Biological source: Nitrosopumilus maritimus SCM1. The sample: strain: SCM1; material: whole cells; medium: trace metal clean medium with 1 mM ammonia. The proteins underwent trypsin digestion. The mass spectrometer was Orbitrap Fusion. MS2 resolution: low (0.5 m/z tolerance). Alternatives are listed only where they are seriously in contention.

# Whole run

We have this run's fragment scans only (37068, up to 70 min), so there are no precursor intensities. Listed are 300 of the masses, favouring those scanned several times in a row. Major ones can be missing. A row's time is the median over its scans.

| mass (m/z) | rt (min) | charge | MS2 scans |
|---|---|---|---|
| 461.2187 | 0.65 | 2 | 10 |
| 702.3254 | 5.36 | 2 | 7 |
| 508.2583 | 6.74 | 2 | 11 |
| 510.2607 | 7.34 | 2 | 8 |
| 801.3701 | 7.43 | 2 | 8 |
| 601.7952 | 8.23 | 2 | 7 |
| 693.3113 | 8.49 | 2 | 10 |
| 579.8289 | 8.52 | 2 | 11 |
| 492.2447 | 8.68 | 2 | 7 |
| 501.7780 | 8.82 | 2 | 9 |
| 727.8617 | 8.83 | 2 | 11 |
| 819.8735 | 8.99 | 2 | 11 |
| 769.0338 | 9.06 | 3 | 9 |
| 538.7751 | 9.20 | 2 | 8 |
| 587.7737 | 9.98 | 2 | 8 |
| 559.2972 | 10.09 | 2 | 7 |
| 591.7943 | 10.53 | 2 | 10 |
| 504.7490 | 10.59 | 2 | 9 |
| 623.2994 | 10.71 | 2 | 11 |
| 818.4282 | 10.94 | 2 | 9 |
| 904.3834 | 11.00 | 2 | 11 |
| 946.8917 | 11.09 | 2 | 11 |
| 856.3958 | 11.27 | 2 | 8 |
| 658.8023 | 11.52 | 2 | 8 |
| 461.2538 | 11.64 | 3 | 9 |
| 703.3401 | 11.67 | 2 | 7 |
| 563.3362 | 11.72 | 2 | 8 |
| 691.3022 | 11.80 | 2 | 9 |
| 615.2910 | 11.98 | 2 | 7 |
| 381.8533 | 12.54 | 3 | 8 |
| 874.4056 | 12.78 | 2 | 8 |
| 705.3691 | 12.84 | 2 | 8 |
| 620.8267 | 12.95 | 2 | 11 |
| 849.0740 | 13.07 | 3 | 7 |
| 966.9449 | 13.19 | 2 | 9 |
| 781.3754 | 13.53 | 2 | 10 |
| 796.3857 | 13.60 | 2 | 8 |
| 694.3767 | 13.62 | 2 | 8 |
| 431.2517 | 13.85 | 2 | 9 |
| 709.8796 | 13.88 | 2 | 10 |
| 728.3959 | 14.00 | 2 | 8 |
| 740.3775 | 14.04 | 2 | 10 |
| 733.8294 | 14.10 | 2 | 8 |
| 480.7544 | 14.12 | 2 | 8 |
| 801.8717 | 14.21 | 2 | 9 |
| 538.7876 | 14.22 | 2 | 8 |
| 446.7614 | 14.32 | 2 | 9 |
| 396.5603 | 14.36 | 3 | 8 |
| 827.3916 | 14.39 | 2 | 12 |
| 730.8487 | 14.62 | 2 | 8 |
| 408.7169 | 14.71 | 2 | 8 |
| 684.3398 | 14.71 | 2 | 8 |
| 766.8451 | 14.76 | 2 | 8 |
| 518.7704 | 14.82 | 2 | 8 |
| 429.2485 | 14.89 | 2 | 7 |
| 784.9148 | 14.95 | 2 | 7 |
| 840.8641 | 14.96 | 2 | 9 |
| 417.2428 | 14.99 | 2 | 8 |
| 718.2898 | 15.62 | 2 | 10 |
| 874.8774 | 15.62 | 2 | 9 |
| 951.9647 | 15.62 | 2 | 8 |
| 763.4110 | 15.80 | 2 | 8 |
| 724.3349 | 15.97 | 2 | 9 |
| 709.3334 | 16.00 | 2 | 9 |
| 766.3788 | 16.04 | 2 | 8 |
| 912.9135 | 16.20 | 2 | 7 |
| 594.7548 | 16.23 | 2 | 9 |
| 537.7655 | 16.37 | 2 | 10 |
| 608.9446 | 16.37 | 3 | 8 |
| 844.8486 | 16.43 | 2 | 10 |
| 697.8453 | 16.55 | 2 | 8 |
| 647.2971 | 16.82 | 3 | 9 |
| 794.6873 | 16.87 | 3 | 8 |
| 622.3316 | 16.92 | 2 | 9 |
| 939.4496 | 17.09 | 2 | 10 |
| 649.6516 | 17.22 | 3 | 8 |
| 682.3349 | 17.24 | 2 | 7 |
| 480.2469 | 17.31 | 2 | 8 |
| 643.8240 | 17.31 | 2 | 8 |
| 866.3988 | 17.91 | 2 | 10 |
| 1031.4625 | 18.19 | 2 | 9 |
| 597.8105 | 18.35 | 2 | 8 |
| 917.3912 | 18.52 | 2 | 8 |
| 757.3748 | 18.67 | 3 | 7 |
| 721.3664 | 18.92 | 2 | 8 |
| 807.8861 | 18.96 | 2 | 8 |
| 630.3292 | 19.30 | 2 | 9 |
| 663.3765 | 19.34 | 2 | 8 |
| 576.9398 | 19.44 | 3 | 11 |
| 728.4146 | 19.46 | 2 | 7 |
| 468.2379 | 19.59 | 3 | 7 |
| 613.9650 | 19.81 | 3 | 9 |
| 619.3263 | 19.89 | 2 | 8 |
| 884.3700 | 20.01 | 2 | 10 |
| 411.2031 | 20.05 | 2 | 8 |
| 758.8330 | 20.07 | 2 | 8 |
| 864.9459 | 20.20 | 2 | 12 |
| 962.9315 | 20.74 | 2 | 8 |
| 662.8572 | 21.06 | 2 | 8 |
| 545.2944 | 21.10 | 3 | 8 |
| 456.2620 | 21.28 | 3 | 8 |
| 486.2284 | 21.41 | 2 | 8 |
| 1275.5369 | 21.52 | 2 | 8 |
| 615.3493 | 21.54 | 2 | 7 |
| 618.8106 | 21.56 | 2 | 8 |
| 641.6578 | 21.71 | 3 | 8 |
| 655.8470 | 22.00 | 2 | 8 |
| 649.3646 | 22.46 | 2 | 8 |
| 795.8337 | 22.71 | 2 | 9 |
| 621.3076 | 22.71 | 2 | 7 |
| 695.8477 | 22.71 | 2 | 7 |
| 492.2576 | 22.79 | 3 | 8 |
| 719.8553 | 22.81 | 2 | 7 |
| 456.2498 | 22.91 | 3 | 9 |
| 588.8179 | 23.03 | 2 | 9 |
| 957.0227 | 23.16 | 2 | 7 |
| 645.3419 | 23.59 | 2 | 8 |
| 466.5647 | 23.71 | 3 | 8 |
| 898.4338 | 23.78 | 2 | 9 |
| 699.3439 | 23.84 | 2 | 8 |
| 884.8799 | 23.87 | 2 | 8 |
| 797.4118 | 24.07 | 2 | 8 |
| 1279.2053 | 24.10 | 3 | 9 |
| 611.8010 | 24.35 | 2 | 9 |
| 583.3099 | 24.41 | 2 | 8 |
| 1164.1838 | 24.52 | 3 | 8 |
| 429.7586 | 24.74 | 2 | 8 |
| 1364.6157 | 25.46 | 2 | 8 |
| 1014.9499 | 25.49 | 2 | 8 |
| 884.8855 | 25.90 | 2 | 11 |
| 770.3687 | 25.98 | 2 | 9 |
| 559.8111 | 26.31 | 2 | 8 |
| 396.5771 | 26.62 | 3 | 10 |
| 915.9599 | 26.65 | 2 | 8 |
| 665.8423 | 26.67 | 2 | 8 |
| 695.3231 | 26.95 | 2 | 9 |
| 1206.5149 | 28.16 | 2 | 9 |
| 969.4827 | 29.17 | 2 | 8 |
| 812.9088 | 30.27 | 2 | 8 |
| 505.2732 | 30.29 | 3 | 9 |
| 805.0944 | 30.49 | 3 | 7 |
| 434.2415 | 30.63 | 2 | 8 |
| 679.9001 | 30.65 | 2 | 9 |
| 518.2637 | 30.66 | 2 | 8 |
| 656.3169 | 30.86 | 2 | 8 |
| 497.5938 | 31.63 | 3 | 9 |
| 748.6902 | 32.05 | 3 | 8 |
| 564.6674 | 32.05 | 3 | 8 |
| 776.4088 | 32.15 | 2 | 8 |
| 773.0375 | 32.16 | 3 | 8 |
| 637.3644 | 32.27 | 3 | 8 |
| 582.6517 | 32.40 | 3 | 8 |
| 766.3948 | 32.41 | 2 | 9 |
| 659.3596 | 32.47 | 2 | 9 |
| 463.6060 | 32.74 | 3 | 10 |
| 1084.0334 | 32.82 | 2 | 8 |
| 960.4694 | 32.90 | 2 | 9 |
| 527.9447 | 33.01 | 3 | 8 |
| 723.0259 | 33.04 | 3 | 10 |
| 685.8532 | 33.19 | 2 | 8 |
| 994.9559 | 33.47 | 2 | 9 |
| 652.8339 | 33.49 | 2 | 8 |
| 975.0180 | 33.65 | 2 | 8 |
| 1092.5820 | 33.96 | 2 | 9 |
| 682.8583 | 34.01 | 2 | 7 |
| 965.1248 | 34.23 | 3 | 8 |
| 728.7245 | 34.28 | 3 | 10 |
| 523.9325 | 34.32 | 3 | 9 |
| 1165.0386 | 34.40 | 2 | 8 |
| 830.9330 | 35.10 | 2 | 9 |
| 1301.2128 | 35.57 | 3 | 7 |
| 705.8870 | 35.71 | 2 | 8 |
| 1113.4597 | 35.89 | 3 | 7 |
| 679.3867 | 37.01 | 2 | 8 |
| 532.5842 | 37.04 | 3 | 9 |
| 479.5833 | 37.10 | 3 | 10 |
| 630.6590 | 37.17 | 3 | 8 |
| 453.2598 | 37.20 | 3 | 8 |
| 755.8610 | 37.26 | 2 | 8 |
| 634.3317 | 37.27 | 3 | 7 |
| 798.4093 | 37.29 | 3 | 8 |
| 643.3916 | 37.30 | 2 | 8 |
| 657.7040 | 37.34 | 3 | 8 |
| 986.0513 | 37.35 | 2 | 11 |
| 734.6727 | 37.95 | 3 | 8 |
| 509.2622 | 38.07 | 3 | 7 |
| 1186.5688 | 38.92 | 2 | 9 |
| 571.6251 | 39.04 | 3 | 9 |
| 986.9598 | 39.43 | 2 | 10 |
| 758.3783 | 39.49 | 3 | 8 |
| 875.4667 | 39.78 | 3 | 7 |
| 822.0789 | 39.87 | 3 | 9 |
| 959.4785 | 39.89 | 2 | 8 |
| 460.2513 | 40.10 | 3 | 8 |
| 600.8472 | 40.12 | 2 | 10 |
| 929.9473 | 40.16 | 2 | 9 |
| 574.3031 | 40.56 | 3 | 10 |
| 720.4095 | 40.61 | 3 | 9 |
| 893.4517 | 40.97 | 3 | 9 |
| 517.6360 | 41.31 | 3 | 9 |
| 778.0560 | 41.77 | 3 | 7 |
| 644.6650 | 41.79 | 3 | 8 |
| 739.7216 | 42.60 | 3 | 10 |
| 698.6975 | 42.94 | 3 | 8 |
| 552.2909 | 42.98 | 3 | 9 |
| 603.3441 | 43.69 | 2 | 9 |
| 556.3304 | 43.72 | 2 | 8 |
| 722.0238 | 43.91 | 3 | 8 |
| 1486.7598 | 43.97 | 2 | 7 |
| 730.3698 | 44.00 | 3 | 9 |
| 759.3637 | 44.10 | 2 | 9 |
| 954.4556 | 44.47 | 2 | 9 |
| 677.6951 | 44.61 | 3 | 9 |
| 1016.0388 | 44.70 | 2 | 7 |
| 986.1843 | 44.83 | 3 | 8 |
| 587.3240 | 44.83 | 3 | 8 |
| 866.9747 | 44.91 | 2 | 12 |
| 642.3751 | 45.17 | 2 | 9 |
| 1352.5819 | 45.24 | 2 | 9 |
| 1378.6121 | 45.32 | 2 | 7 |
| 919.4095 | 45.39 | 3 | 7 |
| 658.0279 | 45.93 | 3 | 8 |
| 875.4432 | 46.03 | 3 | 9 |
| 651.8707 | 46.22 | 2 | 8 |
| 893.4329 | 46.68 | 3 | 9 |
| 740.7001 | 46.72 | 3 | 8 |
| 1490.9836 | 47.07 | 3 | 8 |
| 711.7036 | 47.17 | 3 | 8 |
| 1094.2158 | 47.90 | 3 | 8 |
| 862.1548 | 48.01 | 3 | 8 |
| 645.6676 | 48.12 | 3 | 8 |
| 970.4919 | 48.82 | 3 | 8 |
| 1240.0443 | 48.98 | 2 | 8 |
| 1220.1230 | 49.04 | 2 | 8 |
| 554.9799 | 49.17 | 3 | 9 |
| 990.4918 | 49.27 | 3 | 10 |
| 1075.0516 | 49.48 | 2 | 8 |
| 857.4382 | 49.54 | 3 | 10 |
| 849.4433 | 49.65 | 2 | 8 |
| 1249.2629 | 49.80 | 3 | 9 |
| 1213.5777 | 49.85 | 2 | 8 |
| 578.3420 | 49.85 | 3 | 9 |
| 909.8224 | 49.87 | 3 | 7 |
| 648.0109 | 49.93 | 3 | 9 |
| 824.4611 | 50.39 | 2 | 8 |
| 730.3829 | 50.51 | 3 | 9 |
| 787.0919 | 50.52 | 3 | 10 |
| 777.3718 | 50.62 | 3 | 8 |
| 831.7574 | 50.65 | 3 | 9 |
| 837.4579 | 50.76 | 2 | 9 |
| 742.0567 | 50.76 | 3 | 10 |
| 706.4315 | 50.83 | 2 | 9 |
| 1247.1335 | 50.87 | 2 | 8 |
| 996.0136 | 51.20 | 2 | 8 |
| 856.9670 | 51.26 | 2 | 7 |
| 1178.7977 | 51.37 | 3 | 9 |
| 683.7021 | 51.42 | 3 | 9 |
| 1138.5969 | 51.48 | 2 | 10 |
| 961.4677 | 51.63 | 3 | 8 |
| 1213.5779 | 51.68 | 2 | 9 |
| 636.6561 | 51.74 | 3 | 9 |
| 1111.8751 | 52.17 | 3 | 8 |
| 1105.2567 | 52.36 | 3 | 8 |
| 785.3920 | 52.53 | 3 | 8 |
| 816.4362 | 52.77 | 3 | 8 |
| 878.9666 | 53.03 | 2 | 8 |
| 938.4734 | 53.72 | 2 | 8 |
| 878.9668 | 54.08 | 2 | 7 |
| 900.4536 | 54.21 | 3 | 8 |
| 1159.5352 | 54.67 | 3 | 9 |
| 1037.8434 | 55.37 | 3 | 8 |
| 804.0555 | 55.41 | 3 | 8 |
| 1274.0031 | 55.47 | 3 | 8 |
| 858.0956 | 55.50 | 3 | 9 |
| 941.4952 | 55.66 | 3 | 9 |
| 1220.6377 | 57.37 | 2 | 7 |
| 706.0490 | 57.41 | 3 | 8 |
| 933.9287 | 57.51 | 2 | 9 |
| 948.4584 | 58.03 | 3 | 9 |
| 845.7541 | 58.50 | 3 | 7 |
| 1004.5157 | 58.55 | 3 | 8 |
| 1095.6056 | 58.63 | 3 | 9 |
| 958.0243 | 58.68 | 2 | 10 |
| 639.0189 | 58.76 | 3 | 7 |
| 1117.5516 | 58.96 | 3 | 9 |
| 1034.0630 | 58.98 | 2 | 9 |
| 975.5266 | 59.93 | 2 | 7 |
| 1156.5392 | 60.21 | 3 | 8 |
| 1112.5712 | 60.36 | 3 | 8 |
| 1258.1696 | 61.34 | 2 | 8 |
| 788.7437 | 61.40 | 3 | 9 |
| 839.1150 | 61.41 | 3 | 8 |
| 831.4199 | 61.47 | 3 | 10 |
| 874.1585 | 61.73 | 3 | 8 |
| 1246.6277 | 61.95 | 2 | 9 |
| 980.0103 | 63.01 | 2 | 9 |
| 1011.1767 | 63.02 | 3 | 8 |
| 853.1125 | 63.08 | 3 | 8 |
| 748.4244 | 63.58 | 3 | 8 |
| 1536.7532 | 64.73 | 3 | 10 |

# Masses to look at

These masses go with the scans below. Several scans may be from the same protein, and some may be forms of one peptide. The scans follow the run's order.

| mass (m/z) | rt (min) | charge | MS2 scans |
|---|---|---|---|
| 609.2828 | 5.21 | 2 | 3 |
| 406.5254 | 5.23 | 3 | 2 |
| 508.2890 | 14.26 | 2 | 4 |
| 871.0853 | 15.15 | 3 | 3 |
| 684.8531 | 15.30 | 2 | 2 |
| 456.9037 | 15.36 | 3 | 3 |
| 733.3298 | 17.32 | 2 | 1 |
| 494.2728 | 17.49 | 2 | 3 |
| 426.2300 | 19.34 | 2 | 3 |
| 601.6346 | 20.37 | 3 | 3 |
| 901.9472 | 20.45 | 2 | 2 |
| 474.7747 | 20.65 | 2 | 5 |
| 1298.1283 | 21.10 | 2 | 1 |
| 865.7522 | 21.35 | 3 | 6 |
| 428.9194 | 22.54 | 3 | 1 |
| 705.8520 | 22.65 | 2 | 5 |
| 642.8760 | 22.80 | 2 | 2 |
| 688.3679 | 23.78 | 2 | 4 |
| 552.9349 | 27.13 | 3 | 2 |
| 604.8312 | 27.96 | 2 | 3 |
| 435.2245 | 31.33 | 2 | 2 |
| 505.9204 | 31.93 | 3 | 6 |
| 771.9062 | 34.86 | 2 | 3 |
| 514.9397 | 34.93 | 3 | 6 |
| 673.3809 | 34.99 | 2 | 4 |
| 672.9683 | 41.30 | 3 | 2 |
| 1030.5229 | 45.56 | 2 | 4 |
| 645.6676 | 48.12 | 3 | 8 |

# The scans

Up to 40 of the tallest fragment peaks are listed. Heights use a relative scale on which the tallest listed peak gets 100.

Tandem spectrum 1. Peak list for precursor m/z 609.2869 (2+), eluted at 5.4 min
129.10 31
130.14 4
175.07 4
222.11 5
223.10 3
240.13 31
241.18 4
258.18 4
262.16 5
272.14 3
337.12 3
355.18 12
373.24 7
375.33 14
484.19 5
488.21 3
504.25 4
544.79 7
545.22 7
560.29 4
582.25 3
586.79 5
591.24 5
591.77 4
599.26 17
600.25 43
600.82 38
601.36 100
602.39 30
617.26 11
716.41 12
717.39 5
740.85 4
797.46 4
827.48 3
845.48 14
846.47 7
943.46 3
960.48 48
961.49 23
Marked peaks:
175.07,y_1
262.16,y_2
375.33,y_3
504.25,y_4
601.36,y_5
716.41,y_6
845.48,y_7
960.48,y_8
544.79,y_9^2
258.18,b_2
373.24,b_3
617.26,b_5
827.48,y_7-H2O
943.46,y_8-NH3
240.13,b_2-H2O
355.18,b_3-H2O
484.19,b_4-H2O
599.26,b_5-H2O
600.25,parent-H2O^2
602.39,y_5 M+1
717.39,y_6 M+1
846.47,y_7 M+1
961.49,y_8 M+1
Top candidate: EKDEDPELSR, 99%

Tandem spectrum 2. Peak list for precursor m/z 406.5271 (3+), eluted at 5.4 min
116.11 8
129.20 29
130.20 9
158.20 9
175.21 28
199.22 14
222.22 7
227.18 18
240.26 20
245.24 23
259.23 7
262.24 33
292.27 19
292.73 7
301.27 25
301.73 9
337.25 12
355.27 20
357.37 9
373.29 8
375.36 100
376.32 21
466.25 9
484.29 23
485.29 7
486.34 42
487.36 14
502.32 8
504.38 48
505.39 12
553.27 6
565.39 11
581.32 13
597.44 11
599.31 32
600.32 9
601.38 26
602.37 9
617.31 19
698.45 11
Same neutral mass as scan 1, in a different charge state and at about the same time. Recurring here: that scan's b_3, b_5, y_1, y_2, y_3, y_4 and y_5.
Marked peaks:
175.21,y_1
262.24,y_2
375.36,y_3
504.38,y_4
601.38,y_5
301.27,y_5^2
373.29,b_3
502.32,b_4
617.31,b_5
158.20,y_1-NH3
245.24,y_2-NH3
486.34,y_4-H2O
292.27,y_5-H2O^2
698.45,y_6-H2O
240.26,b_2-H2O
355.27,b_3-H2O
484.29,b_4-H2O
599.31,b_5-H2O
376.32,y_3 M+1
505.39,y_4 M+1
600.32,b_5-H2O M+1
602.37,y_5 M+1
Top candidate: EKDEDPELSR, 99%

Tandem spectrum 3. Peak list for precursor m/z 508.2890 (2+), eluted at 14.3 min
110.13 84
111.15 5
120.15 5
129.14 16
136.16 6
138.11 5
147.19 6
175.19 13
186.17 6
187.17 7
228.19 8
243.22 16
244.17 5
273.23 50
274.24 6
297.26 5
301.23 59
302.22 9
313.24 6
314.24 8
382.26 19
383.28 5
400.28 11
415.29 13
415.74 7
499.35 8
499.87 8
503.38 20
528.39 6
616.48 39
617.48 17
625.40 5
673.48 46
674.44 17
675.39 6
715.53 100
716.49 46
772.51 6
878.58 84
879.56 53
Marked peaks:
175.19,y_1
503.38,y_4
616.48,y_5
715.53,y_6
878.58,y_7
301.23,b_2
400.28,b_3
243.22,y_4-H2O^2
382.26,b_3-H2O
273.23,a_2
499.35,parent-H2O^2
136.16,Y immonium
617.48,y_5 M+1
716.49,y_6 M+1
879.56,y_7 M+1
Top candidate: HYVLQSLR, 99%

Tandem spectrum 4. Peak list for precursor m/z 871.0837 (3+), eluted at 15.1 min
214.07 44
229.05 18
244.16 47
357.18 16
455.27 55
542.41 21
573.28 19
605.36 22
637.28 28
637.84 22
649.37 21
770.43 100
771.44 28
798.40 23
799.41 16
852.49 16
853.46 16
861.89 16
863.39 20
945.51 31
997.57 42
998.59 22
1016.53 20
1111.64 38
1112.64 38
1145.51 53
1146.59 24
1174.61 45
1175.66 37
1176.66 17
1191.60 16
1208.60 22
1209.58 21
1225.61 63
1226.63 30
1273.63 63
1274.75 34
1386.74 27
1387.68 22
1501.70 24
Marked peaks:
244.16,y_2
455.27,y_4
542.41,y_5
770.43,y_7
997.57,y_9
1111.64,y_10
1225.61,y_11
214.07,b_2
945.51,b_8
1016.53,b_9
1145.51,b_10
573.28,b_10^2
1273.63,b_11
637.28,b_11^2
1386.74,b_12
852.49,y_8-NH3
1208.60,y_11-NH3
798.40,b_7 or y_14^2
863.39,b_15-NH3^2 or b_15-H2O^2
771.44,y_7 M+1
998.59,y_9 M+1
1146.59,b_10 M+1
1209.58,y_11-NH3 M+1
1226.63,y_11 M+1
1274.75,b_11 M+1
1387.68,b_12 M+1
Top candidate: VNVSNHFM[Oxidation]AEQINNQVNNSPNPK, 99%

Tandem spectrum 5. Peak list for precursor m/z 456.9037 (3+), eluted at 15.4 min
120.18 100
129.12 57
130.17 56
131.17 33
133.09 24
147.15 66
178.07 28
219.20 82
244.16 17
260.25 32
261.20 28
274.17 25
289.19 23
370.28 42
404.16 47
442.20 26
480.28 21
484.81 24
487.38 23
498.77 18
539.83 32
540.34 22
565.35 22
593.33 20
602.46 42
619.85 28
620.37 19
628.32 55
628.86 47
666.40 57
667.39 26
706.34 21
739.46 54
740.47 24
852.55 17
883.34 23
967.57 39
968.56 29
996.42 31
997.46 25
Marked peaks:
147.15,y_1
260.25,y_2
487.38,y_4
244.16,y_4^2
602.46,y_5
739.46,y_6
370.28,y_6^2
852.55,y_7
967.57,y_8
628.32,y_10^2
274.17,b_2
996.42,b_8
498.77,b_8^2
129.12,y_1-H2O
740.47,y_6 M+1
968.56,y_8 M+1
997.46,b_8 M+1
Top candidate: IC[Carbamidomethyl]QDIHDNLLK, 99%

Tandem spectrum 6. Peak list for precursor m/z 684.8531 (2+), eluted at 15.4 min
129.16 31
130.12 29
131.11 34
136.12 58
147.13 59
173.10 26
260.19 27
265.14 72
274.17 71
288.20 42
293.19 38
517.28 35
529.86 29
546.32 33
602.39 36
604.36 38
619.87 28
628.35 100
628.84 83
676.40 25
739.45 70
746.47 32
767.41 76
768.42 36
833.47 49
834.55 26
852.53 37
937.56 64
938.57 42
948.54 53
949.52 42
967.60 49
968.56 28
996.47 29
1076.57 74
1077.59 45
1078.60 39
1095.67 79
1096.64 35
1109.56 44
Same neutral mass as scan 5, at another charge and at about the same time. The peaks in common include that scan's b_8, y_1, y_2, y_5, y_6, y_7, y_8 and y_10^2.
Marked peaks:
147.13,y_1
260.19,y_2
602.39,y_5
739.45,y_6
852.53,y_7
967.60,y_8
1095.67,y_9
628.35,y_10^2
274.17,b_2
517.28,b_4
767.41,b_6
996.47,b_8
1109.56,b_9
129.16,y_1-H2O
768.42,b_6 M+1
968.56,y_8 M+1
1096.64,y_9 M+1
Top candidate: IC[Carbamidomethyl]QDIHDNLLK, 99%

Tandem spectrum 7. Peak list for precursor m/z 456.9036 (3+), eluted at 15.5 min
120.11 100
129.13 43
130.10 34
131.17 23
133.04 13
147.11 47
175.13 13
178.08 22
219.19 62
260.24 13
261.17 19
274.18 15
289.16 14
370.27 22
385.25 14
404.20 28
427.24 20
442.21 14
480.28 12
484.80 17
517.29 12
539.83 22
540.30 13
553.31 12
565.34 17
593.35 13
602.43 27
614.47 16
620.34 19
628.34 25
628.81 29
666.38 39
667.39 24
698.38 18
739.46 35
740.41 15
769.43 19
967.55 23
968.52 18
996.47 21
The same precursor as scan 5 and at about the same time. Shared peaks include that scan's b_8, y_1, y_2, y_5, y_6, y_6^2, y_8 and y_10^2.
Marked peaks:
147.11,y_1
260.24,y_2
602.43,y_5
739.46,y_6
370.27,y_6^2
427.24,y_7^2
967.55,y_8
628.34,y_10^2
274.18,b_2
517.29,b_4
996.47,b_8
129.13,y_1-H2O
385.25,b_3-NH3
740.41,y_6 M+1
968.52,y_8 M+1
Top candidate: IC[Carbamidomethyl]QDIHDNLLK, 99%

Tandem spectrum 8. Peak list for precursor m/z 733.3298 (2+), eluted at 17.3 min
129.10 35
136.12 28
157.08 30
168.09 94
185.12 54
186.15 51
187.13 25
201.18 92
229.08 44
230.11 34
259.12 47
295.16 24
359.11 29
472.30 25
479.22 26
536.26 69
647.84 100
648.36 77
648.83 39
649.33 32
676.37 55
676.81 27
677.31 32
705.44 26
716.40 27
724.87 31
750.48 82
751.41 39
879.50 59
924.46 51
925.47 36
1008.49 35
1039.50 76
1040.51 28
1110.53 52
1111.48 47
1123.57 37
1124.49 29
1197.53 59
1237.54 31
Marked peaks:
536.26,y_4
750.48,y_6
879.50,y_7
1008.49,y_8
1123.57,y_9
1237.54,y_10
229.08,b_2
716.40,b_6
157.08,y_1-H2O
201.18,a_2
751.41,y_6 M+1
1124.49,y_9 M+1
Top candidate: DLNDEETIDM[Oxidation]VR, 99%

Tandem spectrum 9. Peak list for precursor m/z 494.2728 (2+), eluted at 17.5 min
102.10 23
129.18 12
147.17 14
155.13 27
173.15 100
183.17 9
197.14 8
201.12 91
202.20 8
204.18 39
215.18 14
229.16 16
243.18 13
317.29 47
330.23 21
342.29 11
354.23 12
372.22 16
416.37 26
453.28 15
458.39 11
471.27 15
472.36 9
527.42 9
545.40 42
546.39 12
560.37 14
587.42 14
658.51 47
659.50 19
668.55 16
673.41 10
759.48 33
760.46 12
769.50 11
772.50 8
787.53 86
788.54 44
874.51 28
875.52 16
Marked peaks:
147.17,y_1
204.18,y_2
317.29,y_3
416.37,y_4
545.40,y_5
658.51,y_6
787.53,y_7
201.12,b_2
330.23,b_3
129.18,y_1-H2O
527.42,y_5-H2O
769.50,y_7-H2O
183.17,b_2-H2O
173.15,a_2
546.39,y_5 M+1
659.50,y_6 M+1
788.54,y_7 M+1
Top candidate: AEEIEVLGK, 99%

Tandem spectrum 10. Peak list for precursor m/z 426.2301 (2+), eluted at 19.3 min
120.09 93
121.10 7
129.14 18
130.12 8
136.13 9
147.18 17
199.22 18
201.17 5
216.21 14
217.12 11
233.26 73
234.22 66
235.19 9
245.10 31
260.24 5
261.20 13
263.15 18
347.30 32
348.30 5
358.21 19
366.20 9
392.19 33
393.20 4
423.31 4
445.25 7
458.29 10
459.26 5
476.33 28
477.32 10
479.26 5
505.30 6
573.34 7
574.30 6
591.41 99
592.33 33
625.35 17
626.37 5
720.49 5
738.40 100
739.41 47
Marked peaks:
147.18,y_1
234.22,y_2
347.30,y_3
476.33,y_4
591.41,y_5
738.40,y_6
261.20,b_2
505.30,b_4
129.14,y_1-H2O
216.21,y_2-H2O
458.29,y_4-H2O
573.34,y_5-H2O
720.49,y_6-H2O
358.21,b_3-H2O
233.26,a_2
120.09,F immonium
477.32,y_4 M+1
592.33,y_5 M+1
739.41,y_6 M+1
Top candidate: LFDELSK, 99%

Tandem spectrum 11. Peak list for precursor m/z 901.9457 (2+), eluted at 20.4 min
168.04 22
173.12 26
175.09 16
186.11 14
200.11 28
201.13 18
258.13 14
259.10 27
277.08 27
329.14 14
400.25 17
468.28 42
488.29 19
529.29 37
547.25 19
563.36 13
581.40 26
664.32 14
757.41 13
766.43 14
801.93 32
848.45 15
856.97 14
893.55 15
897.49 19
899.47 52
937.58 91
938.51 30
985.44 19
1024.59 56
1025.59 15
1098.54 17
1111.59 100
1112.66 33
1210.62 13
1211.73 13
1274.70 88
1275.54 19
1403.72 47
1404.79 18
Marked peaks:
175.09,y_1
468.28,y_4
581.40,y_5
937.58,y_8
1024.59,y_9
1111.59,y_10
1274.70,y_11
1403.72,y_12
766.43,y_13^2
801.93,y_14^2
201.13,b_2
400.25,b_4
529.29,b_5
563.36,y_5-H2O
848.45,b_8-H2O
173.12,a_2
664.32,a_6
938.51,y_8 M+1
1025.59,y_9 M+1
1112.66,y_10 M+1
1275.54,y_11 M+1
1404.79,y_12 M+1
Top candidate: SIAQEYSSPC[Carbamidomethyl]VIGHVR, 99%

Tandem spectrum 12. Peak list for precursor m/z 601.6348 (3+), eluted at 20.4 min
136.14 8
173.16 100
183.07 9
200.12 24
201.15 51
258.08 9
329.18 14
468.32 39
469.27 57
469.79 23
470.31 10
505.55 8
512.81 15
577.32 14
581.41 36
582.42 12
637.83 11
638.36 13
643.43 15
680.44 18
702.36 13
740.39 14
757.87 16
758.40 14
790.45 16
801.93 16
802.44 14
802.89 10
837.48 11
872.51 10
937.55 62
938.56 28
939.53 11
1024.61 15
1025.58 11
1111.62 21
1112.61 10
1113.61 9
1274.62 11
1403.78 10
The same neutral mass as scan 11, at another charge and at about the same time. Recurring here: scan 11's y_4, y_5, y_8, y_9, y_10, y_11, y_12 and y_14^2.
Marked peaks:
468.32,y_4
581.41,y_5
680.44,y_6
937.55,y_8
469.27,y_8^2
1024.61,y_9
512.81,y_9^2
1111.62,y_10
1274.62,y_11
637.83,y_11^2
1403.78,y_12
702.36,y_12^2
801.93,y_14^2
201.15,b_2
183.07,b_2-H2O
173.16,a_2
136.14,Y immonium
582.42,y_5 M+1
938.56,y_8 M+1
1025.58,y_9 M+1
1112.61,y_10 M+1
Top candidate: SIAQEYSSPC[Carbamidomethyl]VIGHVR, 99%

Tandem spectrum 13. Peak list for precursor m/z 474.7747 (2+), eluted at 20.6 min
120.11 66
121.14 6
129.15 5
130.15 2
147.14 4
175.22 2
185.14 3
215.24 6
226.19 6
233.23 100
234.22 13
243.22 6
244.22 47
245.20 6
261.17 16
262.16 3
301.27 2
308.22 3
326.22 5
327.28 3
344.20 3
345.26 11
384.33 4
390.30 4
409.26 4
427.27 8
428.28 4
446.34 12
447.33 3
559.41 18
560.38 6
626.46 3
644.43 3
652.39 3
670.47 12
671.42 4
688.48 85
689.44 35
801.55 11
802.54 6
Marked peaks:
147.14,y_1
244.22,y_2
345.26,y_3
446.34,y_4
559.41,y_5
688.48,y_6
801.55,y_7
261.17,b_2
390.30,b_3
802.54,b_7
129.15,y_1-H2O
226.19,y_2-H2O
670.47,y_6-H2O
243.22,b_2-H2O
233.23,a_2
447.33,y_4 M+1
560.38,y_5 M+1
689.44,y_6 M+1
Top candidate: FIEITTPK, 99%

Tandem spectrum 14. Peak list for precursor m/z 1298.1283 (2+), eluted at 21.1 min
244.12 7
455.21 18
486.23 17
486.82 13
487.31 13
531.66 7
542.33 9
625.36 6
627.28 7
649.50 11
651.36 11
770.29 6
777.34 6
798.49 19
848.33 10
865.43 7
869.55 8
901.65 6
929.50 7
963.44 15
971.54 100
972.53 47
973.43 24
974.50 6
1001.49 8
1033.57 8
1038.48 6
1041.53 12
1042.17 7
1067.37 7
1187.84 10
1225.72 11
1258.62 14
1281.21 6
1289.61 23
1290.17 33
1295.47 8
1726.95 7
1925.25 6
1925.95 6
Compared with scan 4, the neutral mass is about 15.99 Da lighter. Recurring here: that scan's y_2, y_4, y_5, y_7 and y_11. Shifted by that mass: scan 4's b_8 to 929.50.
Marked peaks:
244.12,y_2
455.21,y_4
542.33,y_5
770.29,y_7
869.55,y_8
1225.72,y_11
1041.53,y_18^2
651.36,b_6
798.49,b_7
929.50,b_8
1726.95,b_15
486.23,a_5
901.65,a_8
Top candidate: VNVSNHFMAEQINNQVNNSPNPK, 90%

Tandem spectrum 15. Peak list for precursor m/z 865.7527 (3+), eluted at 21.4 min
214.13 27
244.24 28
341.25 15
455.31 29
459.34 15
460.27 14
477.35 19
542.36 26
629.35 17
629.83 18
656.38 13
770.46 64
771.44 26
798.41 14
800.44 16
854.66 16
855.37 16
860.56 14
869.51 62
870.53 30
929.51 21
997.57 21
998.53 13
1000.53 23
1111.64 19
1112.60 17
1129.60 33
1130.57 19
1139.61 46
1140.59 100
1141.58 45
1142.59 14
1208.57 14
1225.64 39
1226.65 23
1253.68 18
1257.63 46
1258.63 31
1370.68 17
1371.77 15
Same neutral mass as scan 14, at another charge and at about the same time. Shared peaks include that scan's b_8, y_2, y_4, y_5, y_7, y_8 and y_11.
Marked peaks:
244.24,y_2
455.31,y_4
542.36,y_5
656.38,y_6
770.46,y_7
869.51,y_8
997.57,y_9
1111.64,y_10
1225.64,y_11
214.13,b_2
929.51,b_8
1000.53,b_9
1129.60,b_10
1257.63,b_11
629.35,b_11^2
1370.68,b_12
341.25,y_3-NH3
798.41,b_7 or y_14^2
771.44,y_7 M+1
870.53,y_8 M+1
998.53,y_9 M+1
1112.60,y_10 M+1
1130.57,b_10 M+1
1226.65,y_11 M+1
1258.63,b_11 M+1
1371.77,b_12 M+1
Top candidate: VNVSNHFMAEQINNQVNNSPNPK, 99%

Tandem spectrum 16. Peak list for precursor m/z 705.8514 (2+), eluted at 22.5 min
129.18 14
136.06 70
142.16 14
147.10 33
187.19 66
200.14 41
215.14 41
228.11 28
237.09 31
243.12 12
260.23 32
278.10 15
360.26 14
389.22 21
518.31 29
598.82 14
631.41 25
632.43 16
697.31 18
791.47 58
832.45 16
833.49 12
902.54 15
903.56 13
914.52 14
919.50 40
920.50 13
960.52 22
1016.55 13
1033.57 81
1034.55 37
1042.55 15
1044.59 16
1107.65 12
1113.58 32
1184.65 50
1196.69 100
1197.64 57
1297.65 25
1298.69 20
Marked peaks:
147.10,y_1
260.23,y_2
389.22,y_3
518.31,y_4
631.41,y_5
791.47,y_6
919.50,y_7
1033.57,y_8
1196.69,y_9
598.82,y_9^2
1297.65,y_10
215.14,b_2
129.18,y_1-H2O
243.12,y_2-NH3
902.54,y_7-NH3
1016.55,y_8-NH3
360.26,b_3-H2O
187.19,a_2
136.06,Y immonium
920.50,y_7 M+1
1034.55,y_8 M+1
1197.64,y_9 M+1
1298.69,y_10 M+1
Top candidate: ITYNQC[Carbamidomethyl]IEELK, 99%

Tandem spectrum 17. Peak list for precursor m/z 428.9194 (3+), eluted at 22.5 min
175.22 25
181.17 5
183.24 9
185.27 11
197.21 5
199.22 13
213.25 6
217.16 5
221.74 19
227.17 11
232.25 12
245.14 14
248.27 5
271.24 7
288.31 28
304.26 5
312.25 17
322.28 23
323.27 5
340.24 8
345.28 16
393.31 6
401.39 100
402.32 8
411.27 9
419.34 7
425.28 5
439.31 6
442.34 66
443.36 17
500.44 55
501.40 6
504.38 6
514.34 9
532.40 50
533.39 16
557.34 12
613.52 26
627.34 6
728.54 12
Marked peaks:
175.22,y_1
232.25,y_2
345.28,y_3
442.34,y_4
221.74,y_4^2
557.34,y_5
185.27,b_2
322.28,b_3
419.34,b_4
532.40,b_5
728.54,b_7
304.26,b_3-H2O
401.39,b_4-H2O
514.34,b_5-H2O
504.38,a_5
402.32,b_4-H2O M+1
443.36,y_4 M+1
533.39,b_5 M+1
Top candidate: AIHPLPVDPIGR, 99%

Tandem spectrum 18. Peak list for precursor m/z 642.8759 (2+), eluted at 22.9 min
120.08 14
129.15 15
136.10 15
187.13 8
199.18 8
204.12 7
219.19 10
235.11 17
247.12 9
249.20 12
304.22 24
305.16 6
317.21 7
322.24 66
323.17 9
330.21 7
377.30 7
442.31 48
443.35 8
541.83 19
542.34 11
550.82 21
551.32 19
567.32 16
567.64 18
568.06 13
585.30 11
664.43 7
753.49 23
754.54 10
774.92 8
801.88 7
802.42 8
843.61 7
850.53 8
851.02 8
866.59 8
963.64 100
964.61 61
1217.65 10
Marked peaks:
442.31,y_4
753.49,y_7
377.30,y_7^2
866.59,y_8
963.64,y_9
550.82,y_10^2
322.24,b_3
843.61,b_8
541.83,y_10-H2O^2
304.22,b_3-H2O
443.35,y_4 M+1
754.54,y_7 M+1
964.61,y_9 M+1
Top candidate: AIHPLPVDPIGR, 90%

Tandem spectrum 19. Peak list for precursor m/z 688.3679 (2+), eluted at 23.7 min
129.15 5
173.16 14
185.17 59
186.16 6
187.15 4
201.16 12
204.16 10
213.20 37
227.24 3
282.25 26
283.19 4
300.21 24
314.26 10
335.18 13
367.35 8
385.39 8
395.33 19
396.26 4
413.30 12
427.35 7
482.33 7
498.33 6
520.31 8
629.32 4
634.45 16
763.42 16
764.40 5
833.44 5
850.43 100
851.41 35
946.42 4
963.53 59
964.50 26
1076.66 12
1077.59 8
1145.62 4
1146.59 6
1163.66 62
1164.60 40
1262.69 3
Marked peaks:
204.16,y_2
335.18,y_3
520.31,y_5
634.45,y_6
763.42,y_7
850.43,y_8
963.53,y_9
482.33,y_9^2
1076.66,y_10
1163.66,y_11
1262.69,y_12
213.20,b_2
300.21,b_3
413.30,b_4
129.15,y_1-H2O
833.44,y_8-NH3
946.42,y_9-NH3
1145.62,y_11-H2O
1146.59,y_11-NH3
282.25,b_3-H2O
395.33,b_4-H2O
185.17,a_2
385.39,a_4
498.33,a_5
764.40,y_7 M+1
851.41,y_8 M+1
964.50,y_9 M+1
1077.59,y_10 M+1
1164.60,y_11 M+1
Top candidate: LVSLISENGQMGK, 99%

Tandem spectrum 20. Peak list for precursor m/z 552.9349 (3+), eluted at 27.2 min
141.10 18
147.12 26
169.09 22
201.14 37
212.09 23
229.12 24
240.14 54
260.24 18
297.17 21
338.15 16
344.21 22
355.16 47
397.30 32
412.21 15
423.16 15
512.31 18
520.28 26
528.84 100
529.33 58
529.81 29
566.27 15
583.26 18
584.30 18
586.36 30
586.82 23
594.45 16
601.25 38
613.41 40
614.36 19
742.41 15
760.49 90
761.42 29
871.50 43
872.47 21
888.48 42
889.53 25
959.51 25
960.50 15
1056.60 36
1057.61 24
Marked peaks:
147.12,y_1
260.24,y_2
397.30,y_3
512.31,y_4
613.41,y_5
760.49,y_6
888.48,y_7
297.17,y_7^3
959.51,y_8
1056.60,y_9
528.84,y_9^2
586.36,y_10^2
601.25,b_5
742.41,y_6-H2O
240.14,b_2-H2O
355.16,b_3-H2O
583.26,b_5-H2O
584.30,b_5-NH3
614.36,y_5 M+1
761.42,y_6 M+1
889.53,y_7 M+1
960.50,y_8 M+1
1057.61,y_9 M+1
Top candidate: EQDLDPAQFTDHLK, 99%

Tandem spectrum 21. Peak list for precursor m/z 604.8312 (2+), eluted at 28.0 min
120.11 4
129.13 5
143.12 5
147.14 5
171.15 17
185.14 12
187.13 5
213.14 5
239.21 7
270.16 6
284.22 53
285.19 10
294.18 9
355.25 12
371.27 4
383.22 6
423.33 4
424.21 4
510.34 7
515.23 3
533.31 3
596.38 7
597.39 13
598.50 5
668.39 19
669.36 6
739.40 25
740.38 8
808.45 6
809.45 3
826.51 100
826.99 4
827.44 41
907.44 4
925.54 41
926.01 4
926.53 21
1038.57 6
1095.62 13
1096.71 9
Marked peaks:
147.14,y_1
294.18,y_2
423.33,y_3
510.34,y_4
597.39,y_5
668.39,y_6
739.40,y_7
826.51,y_8
925.54,y_9
1038.57,y_10
1095.62,y_11
171.15,b_2
284.22,b_3
383.22,b_4
129.13,y_1-H2O
808.45,y_8-H2O
907.44,y_9-H2O
143.12,a_2
355.25,a_4
120.11,F immonium
598.50,y_5 M+1
669.36,y_6 M+1
740.38,y_7 M+1
1096.71,y_11 M+1
Top candidate: LGLVSAASSEFK, 99%

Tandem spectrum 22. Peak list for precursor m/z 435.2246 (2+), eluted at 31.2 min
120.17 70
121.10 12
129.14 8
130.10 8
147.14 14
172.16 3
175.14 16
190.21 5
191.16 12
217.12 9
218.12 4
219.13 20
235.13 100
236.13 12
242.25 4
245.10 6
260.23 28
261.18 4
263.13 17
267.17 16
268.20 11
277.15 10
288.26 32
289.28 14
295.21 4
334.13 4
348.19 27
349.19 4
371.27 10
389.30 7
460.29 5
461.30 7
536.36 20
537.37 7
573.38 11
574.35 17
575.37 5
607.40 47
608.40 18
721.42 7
Marked peaks:
147.14,y_1
260.23,y_2
389.30,y_3
536.36,y_4
607.40,y_5
263.13,b_2
334.13,b_3
129.14,y_1-H2O
130.10,y_1-NH3
242.25,y_2-H2O
371.27,y_3-H2O
295.21,y_5-H2O^2
245.10,b_2-H2O
235.13,a_2
120.17,F immonium
537.37,y_4 M+1
608.40,y_5 M+1
Top candidate: DFAFEIK, 99%

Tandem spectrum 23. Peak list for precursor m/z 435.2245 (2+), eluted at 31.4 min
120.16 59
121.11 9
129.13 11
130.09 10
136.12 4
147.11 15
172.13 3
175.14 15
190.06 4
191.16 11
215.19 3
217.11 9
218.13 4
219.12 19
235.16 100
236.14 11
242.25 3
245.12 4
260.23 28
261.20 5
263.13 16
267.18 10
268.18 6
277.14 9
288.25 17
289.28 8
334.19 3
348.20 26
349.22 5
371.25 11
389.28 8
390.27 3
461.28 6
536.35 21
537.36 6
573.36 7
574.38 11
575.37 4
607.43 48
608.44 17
The same precursor as scan 22 and at about the same time. Recurring here: that scan's b_2, b_3, y_1, y_2, y_3, y_4 and y_5.
Marked peaks:
147.11,y_1
260.23,y_2
389.28,y_3
536.35,y_4
607.43,y_5
263.13,b_2
334.19,b_3
129.13,y_1-H2O
242.25,y_2-H2O
371.25,y_3-H2O
245.12,b_2-H2O
235.16,a_2
120.16,F immonium
537.36,y_4 M+1
608.44,y_5 M+1
Top candidate: DFAFEIK, 99%

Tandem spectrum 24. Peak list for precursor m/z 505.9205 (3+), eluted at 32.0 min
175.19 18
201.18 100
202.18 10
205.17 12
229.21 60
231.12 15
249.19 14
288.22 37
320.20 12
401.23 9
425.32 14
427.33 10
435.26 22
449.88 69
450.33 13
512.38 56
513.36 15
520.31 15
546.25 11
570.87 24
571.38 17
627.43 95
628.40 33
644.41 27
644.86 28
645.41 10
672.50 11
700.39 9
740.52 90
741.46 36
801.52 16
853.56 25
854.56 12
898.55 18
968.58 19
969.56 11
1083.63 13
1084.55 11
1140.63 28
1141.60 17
Marked peaks:
175.19,y_1
288.22,y_2
425.32,y_3
512.38,y_4
627.43,y_5
740.52,y_6
853.56,y_7
427.33,y_7^2
968.58,y_8
1083.63,y_9
1140.63,y_10
570.87,y_10^2
644.41,y_11^2
229.21,b_2
546.25,b_10^2
201.18,a_2
520.31,a_5
513.36,y_4 M+1
628.40,y_5 M+1
741.46,y_6 M+1
854.56,y_7 M+1
969.56,y_8 M+1
1141.60,y_10 M+1
Top candidate: VEFGDDLLDSHLR, 99%

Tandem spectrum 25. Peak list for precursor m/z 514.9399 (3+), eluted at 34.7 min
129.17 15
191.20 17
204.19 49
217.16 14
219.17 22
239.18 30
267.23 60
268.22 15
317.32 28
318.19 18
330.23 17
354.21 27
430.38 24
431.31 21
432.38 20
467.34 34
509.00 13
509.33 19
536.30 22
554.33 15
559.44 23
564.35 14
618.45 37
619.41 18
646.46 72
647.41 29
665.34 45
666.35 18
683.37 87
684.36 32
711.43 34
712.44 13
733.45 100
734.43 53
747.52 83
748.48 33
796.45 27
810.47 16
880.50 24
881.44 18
Marked peaks:
204.19,y_2
317.32,y_3
430.38,y_4
559.44,y_5
646.46,y_6
747.52,y_7
239.18,b_2
354.21,b_3
467.34,b_4
554.33,b_5
683.37,b_6
796.45,b_7
129.17,y_1-H2O
536.30,b_5-H2O
665.34,b_6-H2O
509.33,parent-H2O^3
647.41,y_6 M+1
666.35,b_6-H2O M+1
684.36,b_6 M+1
748.48,y_7 M+1
Top candidate: THDISELTSELIGK, 99%

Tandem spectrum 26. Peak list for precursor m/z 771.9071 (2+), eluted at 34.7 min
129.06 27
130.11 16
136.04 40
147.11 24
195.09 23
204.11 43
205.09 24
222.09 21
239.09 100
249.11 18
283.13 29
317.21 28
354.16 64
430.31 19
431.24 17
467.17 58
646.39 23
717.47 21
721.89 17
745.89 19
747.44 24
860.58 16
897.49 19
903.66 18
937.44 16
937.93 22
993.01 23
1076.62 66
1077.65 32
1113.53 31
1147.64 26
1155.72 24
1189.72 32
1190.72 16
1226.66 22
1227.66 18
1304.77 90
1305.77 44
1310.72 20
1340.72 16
Same neutral mass as scan 25, at another charge and at about the same time. Shared peaks include scan 25's b_2, b_3, b_4, y_2, y_3, y_4, y_6 and y_7.
Marked peaks:
147.11,y_1
204.11,y_2
317.21,y_3
430.31,y_4
646.39,y_6
747.44,y_7
860.58,y_8
1076.62,y_10
1189.72,y_11
1304.77,y_12
239.09,b_2
354.16,b_3
467.17,b_4
897.49,b_8
1113.53,b_10
1226.66,b_11
129.06,y_1-H2O
222.09,b_2-NH3
1077.65,y_10 M+1
1190.72,y_11 M+1
1227.66,b_11 M+1
1305.77,y_12 M+1
Top candidate: THDISELTSELIGK, 99%

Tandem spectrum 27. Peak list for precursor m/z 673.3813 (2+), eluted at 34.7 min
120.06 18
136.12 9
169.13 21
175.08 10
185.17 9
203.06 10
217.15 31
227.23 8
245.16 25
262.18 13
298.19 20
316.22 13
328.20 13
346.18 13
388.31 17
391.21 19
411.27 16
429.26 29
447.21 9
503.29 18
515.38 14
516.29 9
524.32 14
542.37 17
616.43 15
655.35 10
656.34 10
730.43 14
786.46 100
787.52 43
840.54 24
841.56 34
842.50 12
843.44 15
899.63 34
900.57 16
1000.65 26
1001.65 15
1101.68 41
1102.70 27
Marked peaks:
175.08,y_1
388.31,y_3
503.29,y_4
616.43,y_5
786.46,y_7
899.63,y_8
1000.65,y_9
1101.68,y_10
245.16,b_2
346.18,b_3
447.21,b_4
730.43,b_7
843.44,b_8
227.23,b_2-H2O
328.20,b_3-H2O
429.26,b_4-H2O
542.37,b_5-H2O
217.15,a_2
655.35,y_6-H2O or b_6-H2O
787.52,y_7 M+1
900.57,y_8 M+1
1001.65,y_9 M+1
1102.70,y_10 M+1
Top candidate: LMTTLIGIDNVR, 99%

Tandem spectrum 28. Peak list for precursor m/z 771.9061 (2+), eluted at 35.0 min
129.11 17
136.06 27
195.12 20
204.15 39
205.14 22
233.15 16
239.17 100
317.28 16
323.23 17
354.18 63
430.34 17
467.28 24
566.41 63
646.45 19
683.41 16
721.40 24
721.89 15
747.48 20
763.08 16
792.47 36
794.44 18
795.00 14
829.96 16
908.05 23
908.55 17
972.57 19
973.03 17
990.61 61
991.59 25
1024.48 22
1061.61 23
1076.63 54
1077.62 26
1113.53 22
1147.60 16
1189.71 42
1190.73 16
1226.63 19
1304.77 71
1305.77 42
The same neutral mass as scan 25, in a different charge state and at about the same time. Shared peaks include that scan's b_3, b_4, b_6, y_2, y_3, y_4, y_6 and y_7.
Marked peaks:
204.15,y_2
317.28,y_3
430.34,y_4
646.45,y_6
747.48,y_7
1076.63,y_10
1189.71,y_11
1304.77,y_12
721.40,y_13^2
239.17,b_2
354.18,b_3
467.28,b_4
683.41,b_6
1113.53,b_10
1226.63,b_11
129.11,y_1-H2O
972.57,y_9-NH3
763.08,parent-H2O^2
1077.62,y_10 M+1
1190.73,y_11 M+1
1305.77,y_12 M+1
Top candidate: THDISELTSELIGK, 99%

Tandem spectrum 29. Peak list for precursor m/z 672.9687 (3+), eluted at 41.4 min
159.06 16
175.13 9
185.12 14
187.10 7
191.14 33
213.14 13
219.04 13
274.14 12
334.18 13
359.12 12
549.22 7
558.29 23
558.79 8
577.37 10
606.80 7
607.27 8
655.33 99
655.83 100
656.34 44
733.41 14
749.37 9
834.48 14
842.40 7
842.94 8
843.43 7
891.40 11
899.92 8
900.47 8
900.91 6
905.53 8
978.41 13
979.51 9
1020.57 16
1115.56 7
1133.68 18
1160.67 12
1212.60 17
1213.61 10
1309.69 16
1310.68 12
Marked peaks:
175.13,y_1
834.48,y_7
891.40,y_8
978.41,y_9
1115.56,y_10
558.29,y_10^2
1212.60,y_11
607.27,y_11^2
1309.69,y_12
655.33,y_12^2
749.37,y_14^2
842.40,y_15^2
899.92,y_16^2
219.04,b_2
334.18,b_3
577.37,b_5
191.14,a_2
159.06,W immonium
979.51,y_9 M+1
1213.61,y_11 M+1
1310.68,y_12 M+1
Top candidate: AFDWGMPPHSGWGMGLDR, 99%

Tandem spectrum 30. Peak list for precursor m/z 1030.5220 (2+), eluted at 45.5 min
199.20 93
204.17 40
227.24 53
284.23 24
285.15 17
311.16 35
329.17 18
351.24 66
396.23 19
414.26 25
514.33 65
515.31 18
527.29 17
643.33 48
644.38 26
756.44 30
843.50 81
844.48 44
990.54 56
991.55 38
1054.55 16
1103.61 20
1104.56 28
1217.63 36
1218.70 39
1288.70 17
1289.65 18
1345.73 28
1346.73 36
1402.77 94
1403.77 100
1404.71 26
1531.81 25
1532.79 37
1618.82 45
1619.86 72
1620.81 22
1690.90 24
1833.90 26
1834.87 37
Marked peaks:
204.17,y_2
351.24,y_3
514.33,y_4
643.33,y_5
756.44,y_6
990.54,y_8
1103.61,y_9
1217.63,y_10
1288.70,y_11
1345.73,y_12
1402.77,y_13
1531.81,y_14
1618.82,y_15
1833.90,y_18
227.24,b_2
284.23,b_3
199.20,a_2
414.26,a_5
843.50,y_7 or b_10
515.31,y_4 M+1
644.38,y_5 M+1
991.55,y_8 M+1
1403.77,y_13 M+1
1834.87,y_18 M+1
Top candidate: IIGSASEGGANLFSLEYFGK, 99%

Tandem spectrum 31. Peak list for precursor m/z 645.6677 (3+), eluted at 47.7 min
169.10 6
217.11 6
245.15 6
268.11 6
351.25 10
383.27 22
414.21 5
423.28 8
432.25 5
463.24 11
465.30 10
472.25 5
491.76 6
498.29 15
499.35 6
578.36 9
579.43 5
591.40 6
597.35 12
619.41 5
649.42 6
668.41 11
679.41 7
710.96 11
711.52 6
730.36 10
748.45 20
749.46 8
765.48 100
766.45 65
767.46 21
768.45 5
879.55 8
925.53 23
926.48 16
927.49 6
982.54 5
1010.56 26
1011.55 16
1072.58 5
Marked peaks:
351.25,y_3
498.29,y_4
597.35,y_5
668.41,y_6
765.48,y_7
383.27,y_7^2
925.53,y_8
463.24,y_8^2
1072.58,y_9
465.30,b_4
578.36,b_5
432.25,b_8^2
1010.56,b_9
423.28,b_8-H2O^2
748.45,b_7-H2O or y_7-NH3
499.35,y_4 M+1
926.48,y_8 M+1
1011.55,b_9 M+1
Top candidate: VDLHLTSPFC[Carbamidomethyl]PAVFGFK, 99%

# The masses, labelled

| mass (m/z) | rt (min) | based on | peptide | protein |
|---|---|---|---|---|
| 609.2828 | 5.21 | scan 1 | EKDEDPELSR | aspS |
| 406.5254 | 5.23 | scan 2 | EKDEDPELSR | aspS |
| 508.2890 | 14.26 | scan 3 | HYVLQSLR | aspS |
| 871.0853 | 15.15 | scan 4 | VNVSNHFM[Oxidation]AEQINNQVNNSPNPK | MIP18 family-like domain-containing protein (A9A330) |
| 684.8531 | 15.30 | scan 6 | IC[Carbamidomethyl]QDIHDNLLK | MIP18 family-like domain-containing protein (A9A330) |
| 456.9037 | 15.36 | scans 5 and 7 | IC[Carbamidomethyl]QDIHDNLLK | MIP18 family-like domain-containing protein (A9A330) |
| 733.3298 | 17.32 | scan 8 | DLNDEETIDM[Oxidation]VR | purF |
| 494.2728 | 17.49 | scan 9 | AEEIEVLGK | aspS |
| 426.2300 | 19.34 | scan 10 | LFDELSK | MIP18 family-like domain-containing protein (A9A330) |
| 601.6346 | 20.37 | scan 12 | SIAQEYSSPC[Carbamidomethyl]VIGHVR | purF |
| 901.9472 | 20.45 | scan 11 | SIAQEYSSPC[Carbamidomethyl]VIGHVR | purF |
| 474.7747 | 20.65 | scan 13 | FIEITTPK | aspS |
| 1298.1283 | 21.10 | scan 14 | VNVSNHFMAEQINNQVNNSPNPK | MIP18 family-like domain-containing protein (A9A330) |
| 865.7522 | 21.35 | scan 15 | VNVSNHFMAEQINNQVNNSPNPK | MIP18 family-like domain-containing protein (A9A330) |
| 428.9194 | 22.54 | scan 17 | AIHPLPVDPIGR | aspS |
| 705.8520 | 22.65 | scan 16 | ITYNQC[Carbamidomethyl]IEELK | aspS |
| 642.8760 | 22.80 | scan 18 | AIHPLPVDPIGR | aspS |
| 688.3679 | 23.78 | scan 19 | LVSLISENGQMGK | purF |
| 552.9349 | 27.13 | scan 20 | EQDLDPAQFTDHLK | aspS |
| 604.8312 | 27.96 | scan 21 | LGLVSAASSEFK | purF |
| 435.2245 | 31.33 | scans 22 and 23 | DFAFEIK | aspS |
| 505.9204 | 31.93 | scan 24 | VEFGDDLLDSHLR | aspS |
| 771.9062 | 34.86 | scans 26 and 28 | THDISELTSELIGK | aspS |
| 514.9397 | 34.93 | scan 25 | THDISELTSELIGK | aspS |
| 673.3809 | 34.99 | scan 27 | LMTTLIGIDNVR | aspS |
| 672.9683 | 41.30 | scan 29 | AFDWGMPPHSGWGMGLDR | aspS |
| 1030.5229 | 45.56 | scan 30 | IIGSASEGGANLFSLEYFGK | aspS |
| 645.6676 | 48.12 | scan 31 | VDLHLTSPFC[Carbamidomethyl]PAVFGFK | MIP18 family-like domain-containing protein (A9A330) |

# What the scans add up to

- Scans 1, 2, 3, 9, 13, 16, 17, 18, 20, 22, 23, 24, 25, 26, 27, 28, 29 and 30: 13 peptides of Aspartate--tRNA ligase (aspS, A9A4I4). These scans cover residues 6-19, 82-109, 138-145, 153-180, 278-288, 294-306, 332-341 and 371-414 of its 428 residues.
- Scans 4, 5, 6, 7, 10, 14, 15 and 31: 4 peptides of MIP18 family-like domain-containing protein (Nmar_0262, A9A330). These scans cover residues 23-29, 57-84 and 93-115 of its 118 residues.
- Scans 8, 11, 12, 19 and 21: 4 peptides of Amidophosphoribosyltransferase (purF, A9A5G6). These scans cover residues 61-88, 146-158 and 422-433 of its 489 residues.